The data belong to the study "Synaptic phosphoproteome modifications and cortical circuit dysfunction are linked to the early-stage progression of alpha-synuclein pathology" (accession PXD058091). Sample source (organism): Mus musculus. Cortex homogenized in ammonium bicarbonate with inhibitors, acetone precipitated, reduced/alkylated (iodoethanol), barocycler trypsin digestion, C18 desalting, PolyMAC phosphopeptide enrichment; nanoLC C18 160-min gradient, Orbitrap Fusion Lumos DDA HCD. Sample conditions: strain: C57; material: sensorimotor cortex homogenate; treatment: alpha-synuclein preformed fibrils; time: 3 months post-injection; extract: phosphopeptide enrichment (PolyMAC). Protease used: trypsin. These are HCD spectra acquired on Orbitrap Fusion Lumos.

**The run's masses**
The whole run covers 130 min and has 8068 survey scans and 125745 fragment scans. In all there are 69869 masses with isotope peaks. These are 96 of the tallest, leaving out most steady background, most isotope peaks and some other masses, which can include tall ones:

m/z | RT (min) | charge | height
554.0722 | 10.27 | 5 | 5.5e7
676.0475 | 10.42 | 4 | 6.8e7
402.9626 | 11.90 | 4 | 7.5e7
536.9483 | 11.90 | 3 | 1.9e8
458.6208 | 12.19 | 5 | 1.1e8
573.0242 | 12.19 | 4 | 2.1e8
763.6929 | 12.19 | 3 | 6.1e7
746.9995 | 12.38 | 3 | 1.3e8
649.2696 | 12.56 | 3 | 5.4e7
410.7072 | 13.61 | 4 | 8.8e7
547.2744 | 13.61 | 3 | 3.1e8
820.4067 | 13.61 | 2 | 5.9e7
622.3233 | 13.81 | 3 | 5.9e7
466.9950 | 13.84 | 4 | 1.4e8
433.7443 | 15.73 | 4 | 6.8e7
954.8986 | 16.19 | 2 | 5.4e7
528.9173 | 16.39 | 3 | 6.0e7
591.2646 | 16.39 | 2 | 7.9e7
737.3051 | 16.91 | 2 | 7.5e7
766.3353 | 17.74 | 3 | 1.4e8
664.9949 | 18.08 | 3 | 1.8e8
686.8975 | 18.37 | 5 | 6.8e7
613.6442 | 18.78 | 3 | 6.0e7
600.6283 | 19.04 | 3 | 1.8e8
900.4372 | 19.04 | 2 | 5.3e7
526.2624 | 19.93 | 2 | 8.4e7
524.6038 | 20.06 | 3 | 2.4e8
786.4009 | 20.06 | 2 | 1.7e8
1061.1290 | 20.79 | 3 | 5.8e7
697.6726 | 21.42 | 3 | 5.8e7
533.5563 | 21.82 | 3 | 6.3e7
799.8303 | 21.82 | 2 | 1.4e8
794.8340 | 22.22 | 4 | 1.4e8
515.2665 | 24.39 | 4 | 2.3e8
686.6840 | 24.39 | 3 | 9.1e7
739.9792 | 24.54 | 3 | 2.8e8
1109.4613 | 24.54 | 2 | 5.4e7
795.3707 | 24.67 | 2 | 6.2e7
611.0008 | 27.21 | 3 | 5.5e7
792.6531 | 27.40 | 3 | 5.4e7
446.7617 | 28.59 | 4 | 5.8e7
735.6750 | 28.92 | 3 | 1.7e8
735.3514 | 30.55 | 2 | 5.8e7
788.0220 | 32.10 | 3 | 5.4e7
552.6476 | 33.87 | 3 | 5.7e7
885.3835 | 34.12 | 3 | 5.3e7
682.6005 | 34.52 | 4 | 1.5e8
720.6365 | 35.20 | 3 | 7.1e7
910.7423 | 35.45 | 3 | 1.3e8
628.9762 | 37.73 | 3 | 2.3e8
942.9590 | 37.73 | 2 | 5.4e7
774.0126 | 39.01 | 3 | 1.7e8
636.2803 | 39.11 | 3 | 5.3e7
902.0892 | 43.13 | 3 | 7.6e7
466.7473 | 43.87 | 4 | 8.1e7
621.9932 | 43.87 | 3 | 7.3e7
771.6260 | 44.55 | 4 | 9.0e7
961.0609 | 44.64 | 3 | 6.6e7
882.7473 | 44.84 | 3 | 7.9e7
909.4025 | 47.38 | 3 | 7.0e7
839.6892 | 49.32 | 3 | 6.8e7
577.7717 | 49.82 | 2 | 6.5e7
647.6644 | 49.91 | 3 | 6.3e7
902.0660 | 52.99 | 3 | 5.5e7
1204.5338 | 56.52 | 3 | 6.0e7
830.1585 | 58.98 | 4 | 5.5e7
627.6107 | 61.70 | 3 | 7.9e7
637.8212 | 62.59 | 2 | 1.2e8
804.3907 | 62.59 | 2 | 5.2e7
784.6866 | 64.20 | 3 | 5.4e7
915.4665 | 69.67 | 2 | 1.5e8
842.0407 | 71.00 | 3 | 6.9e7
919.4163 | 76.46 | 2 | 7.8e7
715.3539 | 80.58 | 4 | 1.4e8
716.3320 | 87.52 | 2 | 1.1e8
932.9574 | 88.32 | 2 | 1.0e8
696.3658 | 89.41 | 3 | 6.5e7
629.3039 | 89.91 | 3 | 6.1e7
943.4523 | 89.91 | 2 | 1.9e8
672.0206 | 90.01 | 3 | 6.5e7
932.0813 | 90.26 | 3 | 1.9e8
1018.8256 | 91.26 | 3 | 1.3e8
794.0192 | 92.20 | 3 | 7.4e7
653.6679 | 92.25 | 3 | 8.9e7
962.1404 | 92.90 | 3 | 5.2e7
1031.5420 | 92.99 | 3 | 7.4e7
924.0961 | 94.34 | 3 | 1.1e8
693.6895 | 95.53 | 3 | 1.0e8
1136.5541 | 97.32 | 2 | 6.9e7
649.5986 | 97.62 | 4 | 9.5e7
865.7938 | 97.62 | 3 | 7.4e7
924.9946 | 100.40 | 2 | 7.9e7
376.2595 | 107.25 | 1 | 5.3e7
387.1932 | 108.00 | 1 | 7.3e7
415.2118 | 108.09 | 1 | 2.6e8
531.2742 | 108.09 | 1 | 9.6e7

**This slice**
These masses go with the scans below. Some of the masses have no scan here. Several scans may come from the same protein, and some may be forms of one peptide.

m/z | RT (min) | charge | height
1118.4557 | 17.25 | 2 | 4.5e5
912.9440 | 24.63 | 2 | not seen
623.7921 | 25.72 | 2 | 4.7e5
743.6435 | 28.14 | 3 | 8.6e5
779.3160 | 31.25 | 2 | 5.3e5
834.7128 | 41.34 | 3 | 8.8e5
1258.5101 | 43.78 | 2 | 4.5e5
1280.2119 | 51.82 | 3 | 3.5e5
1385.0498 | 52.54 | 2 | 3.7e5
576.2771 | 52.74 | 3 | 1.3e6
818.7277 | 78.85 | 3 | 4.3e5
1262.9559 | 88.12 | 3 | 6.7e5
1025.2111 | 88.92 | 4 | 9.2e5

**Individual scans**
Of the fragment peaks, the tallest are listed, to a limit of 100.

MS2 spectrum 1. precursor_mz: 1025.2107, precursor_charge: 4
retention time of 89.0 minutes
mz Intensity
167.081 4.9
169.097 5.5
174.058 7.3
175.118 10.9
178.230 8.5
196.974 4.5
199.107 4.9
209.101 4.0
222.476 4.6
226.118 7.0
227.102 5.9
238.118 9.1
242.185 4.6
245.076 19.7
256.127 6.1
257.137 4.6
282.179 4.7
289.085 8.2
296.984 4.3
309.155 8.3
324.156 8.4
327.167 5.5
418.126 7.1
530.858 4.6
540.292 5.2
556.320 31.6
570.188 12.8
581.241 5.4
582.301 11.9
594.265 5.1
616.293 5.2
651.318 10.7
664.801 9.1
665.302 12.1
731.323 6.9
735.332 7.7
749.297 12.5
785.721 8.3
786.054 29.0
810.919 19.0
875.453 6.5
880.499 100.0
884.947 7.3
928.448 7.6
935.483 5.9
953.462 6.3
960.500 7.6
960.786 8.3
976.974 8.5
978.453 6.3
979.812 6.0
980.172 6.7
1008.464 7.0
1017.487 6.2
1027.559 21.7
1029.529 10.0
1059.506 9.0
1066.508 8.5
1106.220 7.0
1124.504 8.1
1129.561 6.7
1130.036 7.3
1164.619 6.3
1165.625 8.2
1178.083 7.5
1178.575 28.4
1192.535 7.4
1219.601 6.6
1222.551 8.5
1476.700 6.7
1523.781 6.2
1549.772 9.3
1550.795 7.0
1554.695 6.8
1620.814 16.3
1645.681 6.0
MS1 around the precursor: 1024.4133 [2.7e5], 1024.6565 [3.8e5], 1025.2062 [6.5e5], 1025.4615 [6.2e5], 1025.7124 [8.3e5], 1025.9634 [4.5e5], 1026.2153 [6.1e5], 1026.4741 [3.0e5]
Peptide: (+42.01)-MDETS(+79.97)PLVS(+79.97)PERAQPPEYTFPSGSGAHFPQVPGGAVR
Assignment confidence: 70%
Next best: (+42.01)-MDET(+79.97)S(+79.97)PLVSPERAQPPEYTFPSGSGAHFPQVPGGAVR (10%); (+42.01)-MDET(+79.97)SPLVS(+79.97)PERAQPPEYTFPSGSGAHFPQVPGGAVR (10%)
Source protein: Phosphatidylinositol 4-kinase type 2-alpha (Pi4k2a, Q2TBE6)
Assigned peaks, assuming the first:
880.499  y9
556.320  y6
1027.559  y10
810.919  y17(2+)
1620.814  y17
582.301  int PERAQ
175.118  y1
324.156  int PPE
785.721  y23(3+)
1165.625  y11 isotope
289.085  b2
735.332  int PPEYTF
1178.083  y23(2+)
174.058  b1
418.126  b3
1129.561  y22(2+)
875.453  y18-18(2+)
1164.619  y11
1523.781  y16
1645.681  b14-98

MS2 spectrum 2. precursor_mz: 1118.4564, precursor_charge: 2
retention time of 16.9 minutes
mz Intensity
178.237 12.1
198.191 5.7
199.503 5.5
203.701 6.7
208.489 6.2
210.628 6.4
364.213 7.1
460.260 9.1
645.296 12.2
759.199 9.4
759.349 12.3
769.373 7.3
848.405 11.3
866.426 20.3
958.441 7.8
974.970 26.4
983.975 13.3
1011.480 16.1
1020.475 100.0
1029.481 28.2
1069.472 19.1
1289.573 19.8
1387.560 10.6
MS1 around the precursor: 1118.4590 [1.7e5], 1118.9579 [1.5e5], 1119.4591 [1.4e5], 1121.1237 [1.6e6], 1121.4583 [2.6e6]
Peptide: VAAAAGSGPS(+79.97)PPC(+57.02)S(+79.97)PGHDRER
Assignment confidence: 55%
Source protein: Phosphatidylinositol 4-kinase type 2-alpha (Pi4k2a, Q2TBE6), if the peptide is right
Assigned peaks:
866.426  y7
1289.573  y11-98
1069.472  precursor-98(2+)
645.296  y11-98(2+)
848.405  y7-18
1387.560  y11
460.260  y3
769.373  y6

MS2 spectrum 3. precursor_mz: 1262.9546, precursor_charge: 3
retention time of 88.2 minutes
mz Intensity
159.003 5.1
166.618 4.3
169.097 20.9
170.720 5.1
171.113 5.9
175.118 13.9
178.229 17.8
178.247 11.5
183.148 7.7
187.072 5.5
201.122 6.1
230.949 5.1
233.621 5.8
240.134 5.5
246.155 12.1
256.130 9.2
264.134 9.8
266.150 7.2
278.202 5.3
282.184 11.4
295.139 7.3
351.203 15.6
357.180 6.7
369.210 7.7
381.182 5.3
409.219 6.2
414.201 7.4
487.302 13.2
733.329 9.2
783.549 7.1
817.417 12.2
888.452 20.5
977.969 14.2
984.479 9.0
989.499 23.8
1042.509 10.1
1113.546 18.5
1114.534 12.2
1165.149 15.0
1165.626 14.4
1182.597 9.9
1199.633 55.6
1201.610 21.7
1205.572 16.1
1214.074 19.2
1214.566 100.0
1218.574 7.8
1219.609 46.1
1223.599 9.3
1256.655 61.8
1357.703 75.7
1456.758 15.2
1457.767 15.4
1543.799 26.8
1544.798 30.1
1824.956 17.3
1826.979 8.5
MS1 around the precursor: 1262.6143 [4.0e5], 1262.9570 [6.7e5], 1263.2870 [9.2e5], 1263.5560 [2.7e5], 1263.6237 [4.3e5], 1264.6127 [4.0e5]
Peptide: TTAGTYSS(+79.97)PPPASYSTLQAPALSVTGPITANSEQIAR isolated at M+1
Assignment confidence: 30%
Next best: TTAGTYSSPPPASY(+79.97)STLQAPALSVTGPITANSEQIAR isolated at M+1 (15%); TTAGTYS(+79.97)SPPPASYSTLQAPALSVTGPITANSEQIAR isolated at M+1 (10%); TTAGTYSSPPPASYS(+79.97)TLQAPALSVTGPITANSEQIAR isolated at M+1 (10%)
Source protein: TOM1-like protein 2 (Tom1l2, Q5SRX1), if the peptide is right
Assigned peaks, assuming the first:
1357.703  y13
1256.655  y12
1199.633  y11
1544.798  y15 isotope
1543.799  y15
989.499  y9
169.097  int PA
888.452  y8
1824.956  y18
1457.767  y14 isotope
1456.758  y14
175.118  y1
487.302  y4
817.417  y7
246.155  y2
1182.597  y11-17
256.130  b3-18
369.210  int PALS
414.201  b5-18
266.150  int PPA
201.122  int LS
240.134  int APA

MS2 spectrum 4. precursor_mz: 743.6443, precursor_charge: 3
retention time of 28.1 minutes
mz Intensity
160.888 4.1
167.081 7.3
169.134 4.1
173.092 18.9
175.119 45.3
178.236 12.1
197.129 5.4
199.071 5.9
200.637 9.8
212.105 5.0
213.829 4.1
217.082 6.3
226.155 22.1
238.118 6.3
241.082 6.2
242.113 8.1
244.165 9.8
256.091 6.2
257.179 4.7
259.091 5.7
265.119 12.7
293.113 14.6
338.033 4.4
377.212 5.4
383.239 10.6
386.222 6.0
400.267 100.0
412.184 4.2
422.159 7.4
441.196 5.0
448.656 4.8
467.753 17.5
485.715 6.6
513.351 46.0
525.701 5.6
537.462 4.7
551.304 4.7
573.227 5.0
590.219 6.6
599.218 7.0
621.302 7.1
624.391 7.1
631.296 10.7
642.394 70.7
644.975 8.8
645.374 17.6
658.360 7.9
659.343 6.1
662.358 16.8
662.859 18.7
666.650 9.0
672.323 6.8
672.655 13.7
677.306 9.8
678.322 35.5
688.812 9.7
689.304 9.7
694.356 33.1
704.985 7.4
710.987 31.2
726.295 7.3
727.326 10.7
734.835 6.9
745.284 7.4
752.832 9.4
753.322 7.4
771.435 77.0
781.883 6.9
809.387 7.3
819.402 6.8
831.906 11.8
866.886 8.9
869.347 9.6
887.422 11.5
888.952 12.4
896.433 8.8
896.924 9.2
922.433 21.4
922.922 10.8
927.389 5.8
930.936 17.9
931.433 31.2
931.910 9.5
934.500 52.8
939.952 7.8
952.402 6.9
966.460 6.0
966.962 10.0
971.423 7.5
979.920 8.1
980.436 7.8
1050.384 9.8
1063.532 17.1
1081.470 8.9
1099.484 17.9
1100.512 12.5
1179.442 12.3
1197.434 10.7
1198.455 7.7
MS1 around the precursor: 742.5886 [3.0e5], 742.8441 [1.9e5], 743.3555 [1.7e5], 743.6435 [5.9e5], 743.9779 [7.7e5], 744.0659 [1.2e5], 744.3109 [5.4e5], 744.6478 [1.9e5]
Peptide: TAS(+79.97)ETRS(+79.97)EGSEYEEIPKR
Assignment confidence: 45%
Next best: TAS(+79.97)ETRSEGS(+79.97)EYEEIPKR (30%); TAS(+79.97)ET(+79.97)RSEGSEYEEIPKR (15%)
Source protein: Protein PRRC2A (Prrc2a, Q7TSC1)
Assigned peaks, assuming the first:
400.267  y3
771.435  y6
642.394  y5
934.500  y7
513.351  y4
175.119  y1
710.987  precursor-98(3+)
226.155  int PK
173.092  b2
467.753  y7(2+)
293.113  int EY
265.119  int EY-28
831.906  y14-98(2+)
1197.434  b11-98
383.239  y3-17
200.637  y3(2+)
896.433  y15-98(2+)
979.920  y16-98(2+)
242.113  b3-98
745.284  b13-98(2+)
422.159  int EYE
217.082  int SE
241.082  int EE-18
386.222  y6(2+)
199.071  int SE-18
259.091  int EE
377.212  y6-18(2+)
257.179  y4(2+)

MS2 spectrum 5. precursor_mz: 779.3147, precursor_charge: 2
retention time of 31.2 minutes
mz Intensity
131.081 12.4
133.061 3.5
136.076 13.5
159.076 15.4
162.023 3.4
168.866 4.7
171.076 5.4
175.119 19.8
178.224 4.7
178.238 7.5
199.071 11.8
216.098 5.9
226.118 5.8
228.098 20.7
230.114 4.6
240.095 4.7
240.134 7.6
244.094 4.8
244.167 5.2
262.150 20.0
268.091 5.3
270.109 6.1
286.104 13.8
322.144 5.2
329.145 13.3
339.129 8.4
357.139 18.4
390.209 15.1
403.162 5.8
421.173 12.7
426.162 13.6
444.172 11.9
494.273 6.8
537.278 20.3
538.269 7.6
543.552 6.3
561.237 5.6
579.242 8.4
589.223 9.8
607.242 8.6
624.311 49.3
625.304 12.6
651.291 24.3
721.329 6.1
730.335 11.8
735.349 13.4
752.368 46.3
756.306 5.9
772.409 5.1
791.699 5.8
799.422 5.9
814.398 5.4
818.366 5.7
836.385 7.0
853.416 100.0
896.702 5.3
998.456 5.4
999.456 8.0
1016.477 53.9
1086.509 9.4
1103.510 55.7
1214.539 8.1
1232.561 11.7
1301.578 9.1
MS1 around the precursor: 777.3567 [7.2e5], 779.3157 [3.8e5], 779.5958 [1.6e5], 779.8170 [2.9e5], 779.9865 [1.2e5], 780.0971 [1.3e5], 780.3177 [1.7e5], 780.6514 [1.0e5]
Peptide: SAS(+79.97)ESYTQSFQSR
Assignment confidence: 99%
Source protein: Phosphatidylinositol 4-kinase type 2-alpha (Pi4k2a, Q2TBE6)
Assigned peaks:
853.416  y7
1103.510  y9
1016.477  y8
624.311  y5
752.368  y6
651.291  y11-98(2+)
228.098  b3-98
537.278  y4
262.150  y2
175.119  y1
357.139  b4-98
159.076  b2
390.209  y3
136.076  imm Y
131.081  a2
444.172  b5-98
1232.561  y10
1301.578  y11-98
1214.539  y10-18
999.456  y8-17
836.385  y7-17
216.098  int QS
230.114  int TQ

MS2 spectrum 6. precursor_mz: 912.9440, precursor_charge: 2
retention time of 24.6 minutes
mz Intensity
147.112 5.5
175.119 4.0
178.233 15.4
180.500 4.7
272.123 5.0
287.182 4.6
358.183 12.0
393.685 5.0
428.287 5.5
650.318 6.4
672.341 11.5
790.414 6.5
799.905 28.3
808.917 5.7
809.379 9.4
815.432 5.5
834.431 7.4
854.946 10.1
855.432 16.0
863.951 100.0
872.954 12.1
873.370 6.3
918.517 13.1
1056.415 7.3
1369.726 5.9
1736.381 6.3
Peptide: SNRPVS(+79.97)ADGNYRPLAK
Assignment confidence: 90%
Source protein: Pericentriolar material 1 protein (Pcm1, Q9R0L6)
Assigned peaks:
863.951  precursor-98(2+)
918.517  y8
358.183  b3
809.379  b8-98
650.318  b12-98(2+)
1369.726  y13-98
147.112  y1
428.287  y4

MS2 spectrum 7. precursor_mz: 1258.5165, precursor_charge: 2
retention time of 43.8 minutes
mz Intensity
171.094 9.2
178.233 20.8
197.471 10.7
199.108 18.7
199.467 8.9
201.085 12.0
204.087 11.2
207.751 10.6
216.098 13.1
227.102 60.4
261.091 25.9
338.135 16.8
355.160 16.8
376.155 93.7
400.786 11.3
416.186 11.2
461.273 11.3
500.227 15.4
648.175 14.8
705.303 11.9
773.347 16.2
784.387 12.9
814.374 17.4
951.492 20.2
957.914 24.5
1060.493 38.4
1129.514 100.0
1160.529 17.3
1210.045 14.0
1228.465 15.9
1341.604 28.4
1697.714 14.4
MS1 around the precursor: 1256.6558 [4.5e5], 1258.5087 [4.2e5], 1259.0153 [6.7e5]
Peptide: TNFHQRFES(+79.97)PDSQASAEQPEM
Assignment confidence: 85%
Source protein: Vacuolar protein sorting-associated protein 26A (Vps26a, P40336)
Assigned peaks:
1129.514  b9-98
376.155  y3
227.102  int PE
1060.493  b8
1341.604  b11-98
261.091  y2-18
199.108  int PE-28
814.374  b14-98(2+)
355.160  int EQP
500.227  b4
216.098  b2
784.387  b6
201.085  int AE

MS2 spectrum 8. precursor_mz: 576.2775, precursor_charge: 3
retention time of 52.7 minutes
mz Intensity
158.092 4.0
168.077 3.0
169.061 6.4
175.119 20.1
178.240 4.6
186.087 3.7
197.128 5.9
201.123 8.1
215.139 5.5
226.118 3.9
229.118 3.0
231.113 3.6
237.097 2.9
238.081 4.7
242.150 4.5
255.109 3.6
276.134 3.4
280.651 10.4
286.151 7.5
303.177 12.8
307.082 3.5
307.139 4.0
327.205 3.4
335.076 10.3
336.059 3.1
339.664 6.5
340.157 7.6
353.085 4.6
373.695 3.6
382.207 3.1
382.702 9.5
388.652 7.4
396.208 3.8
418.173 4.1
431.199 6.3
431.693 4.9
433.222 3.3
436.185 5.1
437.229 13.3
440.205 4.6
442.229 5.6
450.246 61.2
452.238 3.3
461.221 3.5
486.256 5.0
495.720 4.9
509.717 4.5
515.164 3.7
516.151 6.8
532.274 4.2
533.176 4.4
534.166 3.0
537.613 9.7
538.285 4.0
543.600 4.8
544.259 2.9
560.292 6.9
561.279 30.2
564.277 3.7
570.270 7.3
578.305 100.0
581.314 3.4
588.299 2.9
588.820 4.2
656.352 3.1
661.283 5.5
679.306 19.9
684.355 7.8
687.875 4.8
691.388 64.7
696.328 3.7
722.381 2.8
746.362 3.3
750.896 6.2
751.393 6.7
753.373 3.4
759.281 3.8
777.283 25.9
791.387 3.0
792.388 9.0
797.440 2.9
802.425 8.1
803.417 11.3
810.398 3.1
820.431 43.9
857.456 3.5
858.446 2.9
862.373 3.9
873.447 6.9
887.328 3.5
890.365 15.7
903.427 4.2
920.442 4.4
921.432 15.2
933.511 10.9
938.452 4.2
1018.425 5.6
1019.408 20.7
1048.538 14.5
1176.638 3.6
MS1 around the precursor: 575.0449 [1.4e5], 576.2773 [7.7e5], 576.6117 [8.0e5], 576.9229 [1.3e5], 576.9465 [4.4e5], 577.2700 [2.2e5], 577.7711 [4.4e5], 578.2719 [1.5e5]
Peptide: QGS(+79.97)PTKDIEIQFQR
Assignment confidence: 99%
Source protein: Rho guanine nucleotide exchange factor TIAM2 (Tiam2, Q6ZPF3)
Assigned peaks:
578.305  y4
691.388  y5
450.246  y3
820.431  y6
561.279  y4-17
777.283  b7-17
1019.408  b9-17
175.119  y1
890.365  b8-17
1048.538  y8
303.177  y2
933.511  y7
335.076  b3-18
802.425  y6-18
201.123  int DI-28
684.355  int PTKDIE
286.151  y2-17
388.652  b7-18(2+)
570.270  precursor-18(3+)
560.292  y4-18
751.393  y13-98(2+) isotope
169.061  b2-17
750.896  y13-98(2+)
442.229  int PTKD
1018.425  b9-18
486.256  int KDIE
687.875  y11(2+)
353.085  b3
242.150  int IQ
509.717  b9-18(2+)
533.176  b5-18
588.820  y9(2+)
938.452  b9-98
158.092  a2
696.328  b7-98
186.087  b2
255.109  b3-98
1176.638  y9
276.134  int QF
327.205  int PTK
433.222  y3-17
336.059  b3-17
168.077  b2-18
534.166  b5-17
229.118  int DI
722.381  y12-98(2+)

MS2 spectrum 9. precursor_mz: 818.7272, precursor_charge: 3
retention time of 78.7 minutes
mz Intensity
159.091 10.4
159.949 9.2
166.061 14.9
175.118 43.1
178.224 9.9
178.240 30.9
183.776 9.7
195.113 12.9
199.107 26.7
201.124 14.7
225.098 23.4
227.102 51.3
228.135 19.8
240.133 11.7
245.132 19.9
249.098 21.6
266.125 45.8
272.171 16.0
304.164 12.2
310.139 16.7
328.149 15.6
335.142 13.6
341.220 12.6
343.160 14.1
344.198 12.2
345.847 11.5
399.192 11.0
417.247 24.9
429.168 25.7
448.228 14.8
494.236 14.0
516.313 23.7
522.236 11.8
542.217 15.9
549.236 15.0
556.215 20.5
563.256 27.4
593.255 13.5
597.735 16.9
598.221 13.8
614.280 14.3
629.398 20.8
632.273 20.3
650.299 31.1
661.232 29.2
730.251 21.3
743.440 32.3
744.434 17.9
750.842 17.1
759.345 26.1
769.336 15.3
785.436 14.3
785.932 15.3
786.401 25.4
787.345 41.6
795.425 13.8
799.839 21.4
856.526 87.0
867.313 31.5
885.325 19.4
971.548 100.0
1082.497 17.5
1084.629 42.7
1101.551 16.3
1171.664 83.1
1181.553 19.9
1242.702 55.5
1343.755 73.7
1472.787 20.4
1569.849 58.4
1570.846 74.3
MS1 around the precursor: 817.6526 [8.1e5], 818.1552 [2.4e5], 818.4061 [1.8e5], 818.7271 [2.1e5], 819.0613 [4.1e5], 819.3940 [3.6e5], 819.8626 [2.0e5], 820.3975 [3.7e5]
Peptide: HQS(+79.97)LDSHPETASIDLNLVLER
Assignment confidence: 99%
Source protein: Rho guanine nucleotide exchange factor TIAM2 (Tiam2, Q6ZPF3)
Assigned peaks:
971.548  y8
856.526  y7
1171.664  y10
1570.846  y14 isotope
1343.755  y12
1569.849  y14
1242.702  y11
227.102  int PE
266.125  b2
175.118  y1
1084.629  y9
787.345  b7-98
743.440  y6
867.313  b7-18
650.299  b6-98
661.232  b5
563.256  b5-98
199.107  int PE-28
417.247  y3
516.313  y4
225.098  int SH
249.098  b2-17
799.839  b14(2+)
730.251  b6-18
629.398  y5
556.215  b9(2+)
1472.787  y13
228.135  int LN
885.325  b7
750.842  b14-98(2+)
597.735  b10-18(2+)
310.139  int PET-18
328.149  int PET
785.932  y14(2+) isotope
448.228  b4-98
201.124  int SI
785.436  y14(2+)
343.160  int DLN
598.221  b10-17(2+)
335.142  b3-98
341.220  int LNL
304.164  y2

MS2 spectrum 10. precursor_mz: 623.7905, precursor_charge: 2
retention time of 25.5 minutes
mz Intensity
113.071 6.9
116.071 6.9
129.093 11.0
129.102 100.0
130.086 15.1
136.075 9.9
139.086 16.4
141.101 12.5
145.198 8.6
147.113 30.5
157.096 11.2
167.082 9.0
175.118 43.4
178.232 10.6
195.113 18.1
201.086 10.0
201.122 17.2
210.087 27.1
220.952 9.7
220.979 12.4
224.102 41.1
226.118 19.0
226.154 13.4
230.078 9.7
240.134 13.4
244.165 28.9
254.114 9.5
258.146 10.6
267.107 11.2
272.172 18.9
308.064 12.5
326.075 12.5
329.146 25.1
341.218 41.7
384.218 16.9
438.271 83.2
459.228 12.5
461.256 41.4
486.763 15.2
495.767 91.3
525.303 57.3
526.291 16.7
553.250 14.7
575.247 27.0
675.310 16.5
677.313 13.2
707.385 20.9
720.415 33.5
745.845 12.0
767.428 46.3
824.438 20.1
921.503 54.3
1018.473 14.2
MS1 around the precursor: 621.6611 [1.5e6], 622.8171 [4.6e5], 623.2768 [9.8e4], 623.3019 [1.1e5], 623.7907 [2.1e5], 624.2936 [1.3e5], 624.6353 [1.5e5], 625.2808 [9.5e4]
Peptide: GTS(+79.97)PGSELPPPK
Assignment confidence: 95%
Source protein: Protein PRRC2A (Prrc2a, Q7TSC1)
Assigned peaks:
129.102  y1-18
495.767  y10-98(2+)
438.271  y4
921.503  y9
767.428  y7
341.218  y3
461.256  y9(2+)
147.113  y1
244.165  y2
384.218  y7(2+)
130.086  y1-17
226.154  y2-18
308.064  b3-18
326.075  b3

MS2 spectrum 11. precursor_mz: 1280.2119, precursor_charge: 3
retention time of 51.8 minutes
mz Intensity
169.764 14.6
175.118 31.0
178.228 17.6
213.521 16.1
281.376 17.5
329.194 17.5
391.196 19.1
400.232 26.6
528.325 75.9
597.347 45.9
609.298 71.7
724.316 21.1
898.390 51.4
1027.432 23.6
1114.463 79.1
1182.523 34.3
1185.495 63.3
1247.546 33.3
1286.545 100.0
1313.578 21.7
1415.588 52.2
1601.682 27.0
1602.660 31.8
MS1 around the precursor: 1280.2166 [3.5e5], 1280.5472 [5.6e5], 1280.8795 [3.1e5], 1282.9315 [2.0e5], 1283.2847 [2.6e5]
Peptide: RTAAKS(+79.97)PDLSNQNSDQANEEWETASESSDFASER isolated at M+1
Assignment confidence: 65%
Next best: RTAAKSPDLSNQNS(+79.97)DQANEEWETASESSDFASER isolated at M+1 (10%); RTAAKSPDLS(+79.97)NQNSDQANEEWETASESSDFASER isolated at M+1 (10%)
Source protein: Protein PRRC2A (Prrc2a, Q7TSC1), if the peptide is right
Assigned peaks, assuming the first:
1286.545  y12
1114.463  y10
528.325  b5
609.298  y5
1185.495  y11
1415.588  y13
898.390  y8
597.347  b6-98
175.118  y1
1601.682  y14
400.232  b4
1027.432  y9
1313.578  b24-98(2+)
724.316  y6
391.196  y3
329.194  b3

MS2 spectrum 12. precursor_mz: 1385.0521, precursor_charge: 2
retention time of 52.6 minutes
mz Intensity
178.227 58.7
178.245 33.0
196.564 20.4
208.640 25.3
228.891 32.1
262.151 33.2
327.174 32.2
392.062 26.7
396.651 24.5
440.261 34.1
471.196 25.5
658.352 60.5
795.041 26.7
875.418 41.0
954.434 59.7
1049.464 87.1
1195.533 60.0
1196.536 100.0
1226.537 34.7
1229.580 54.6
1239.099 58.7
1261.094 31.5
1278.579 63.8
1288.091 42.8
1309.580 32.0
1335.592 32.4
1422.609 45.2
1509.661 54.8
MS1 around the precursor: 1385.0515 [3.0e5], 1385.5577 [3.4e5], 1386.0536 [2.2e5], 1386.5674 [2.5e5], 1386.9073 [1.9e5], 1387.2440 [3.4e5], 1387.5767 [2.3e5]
Peptide: GNS(+79.97)LDSDEC(+57.02)SLSSGTQSSGC(+57.02)PVAESR isolated at M+2
Assignment confidence: 35%
Next best: GNSLDS(+79.97)DEC(+57.02)SLSSGTQSSGC(+57.02)PVAESR isolated at M+2 (30%); GNSLDSDEC(+57.02)S(+79.97)LSSGTQSSGC(+57.02)PVAESR isolated at M+2 (25%)
Source protein: Rho guanine nucleotide exchange factor TIAM2 (Tiam2, Q6ZPF3)
Assigned peaks, assuming the first:
1049.464  y10
1278.579  y12
658.352  y6
1509.661  y15
1422.609  y14
262.151  y2
1335.592  y13

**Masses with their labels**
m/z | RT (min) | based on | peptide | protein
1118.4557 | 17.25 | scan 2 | VAAAAGSGPS(+79.97)PPC(+57.02)S(+79.97)PGHDRER (uncertain) | Pi4k2a, if the peptide is right
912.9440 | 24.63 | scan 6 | SNRPVS(+79.97)ADGNYRPLAK | Pcm1
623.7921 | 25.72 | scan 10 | GTS(+79.97)PGSELPPPK | Prrc2a
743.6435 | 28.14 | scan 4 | TAS(+79.97)ETRS(+79.97)EGSEYEEIPKR (site uncertain) | Prrc2a
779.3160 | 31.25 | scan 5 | SAS(+79.97)ESYTQSFQSR | Pi4k2a
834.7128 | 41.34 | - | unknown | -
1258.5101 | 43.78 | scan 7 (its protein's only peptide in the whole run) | TNFHQRFES(+79.97)PDSQASAEQPEM | Vps26a (rests on one peptide)
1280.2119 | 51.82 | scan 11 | RTAAKS(+79.97)PDLSNQNSDQANEEWETASESSDFASER isolated at M+1 (uncertain) | Prrc2a, if the peptide is right
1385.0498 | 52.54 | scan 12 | GNS(+79.97)LDSDEC(+57.02)SLSSGTQSSGC(+57.02)PVAESR isolated at M+2 (site uncertain) | Tiam2
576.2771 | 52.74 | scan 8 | QGS(+79.97)PTKDIEIQFQR | Tiam2
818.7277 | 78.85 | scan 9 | HQS(+79.97)LDSHPETASIDLNLVLER | Tiam2
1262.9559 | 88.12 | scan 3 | TTAGTYSS(+79.97)PPPASYSTLQAPALSVTGPITANSEQIAR isolated at M+1 (only a guess) | Tom1l2, if the peptide is right
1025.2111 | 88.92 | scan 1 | (+42.01)-MDETS(+79.97)PLVS(+79.97)PERAQPPEYTFPSGSGAHFPQVPGGAVR (site uncertain) | Pi4k2a

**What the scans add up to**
- Scans 1 and 5: 2 peptides of Phosphatidylinositol 4-kinase type 2-alpha (Pi4k2a, Q2TBE6). These scans cover residues 1-37 and 460-472 of its 479 residues. Scan 2 may belong here too.
- Scans 4 and 10: 2 peptides of Protein PRRC2A (Prrc2a, Q7TSC1). These scans cover residues 376-387 and 1081-1098 of its 2158 residues. Scan 11 may belong here too.
- Scans 8, 9 and 12: 3 peptides of Rho guanine nucleotide exchange factor TIAM2 (Tiam2, Q6ZPF3). These scans cover residues 1534-1559, 1602-1615 and 1670-1690 of its 1715 residues.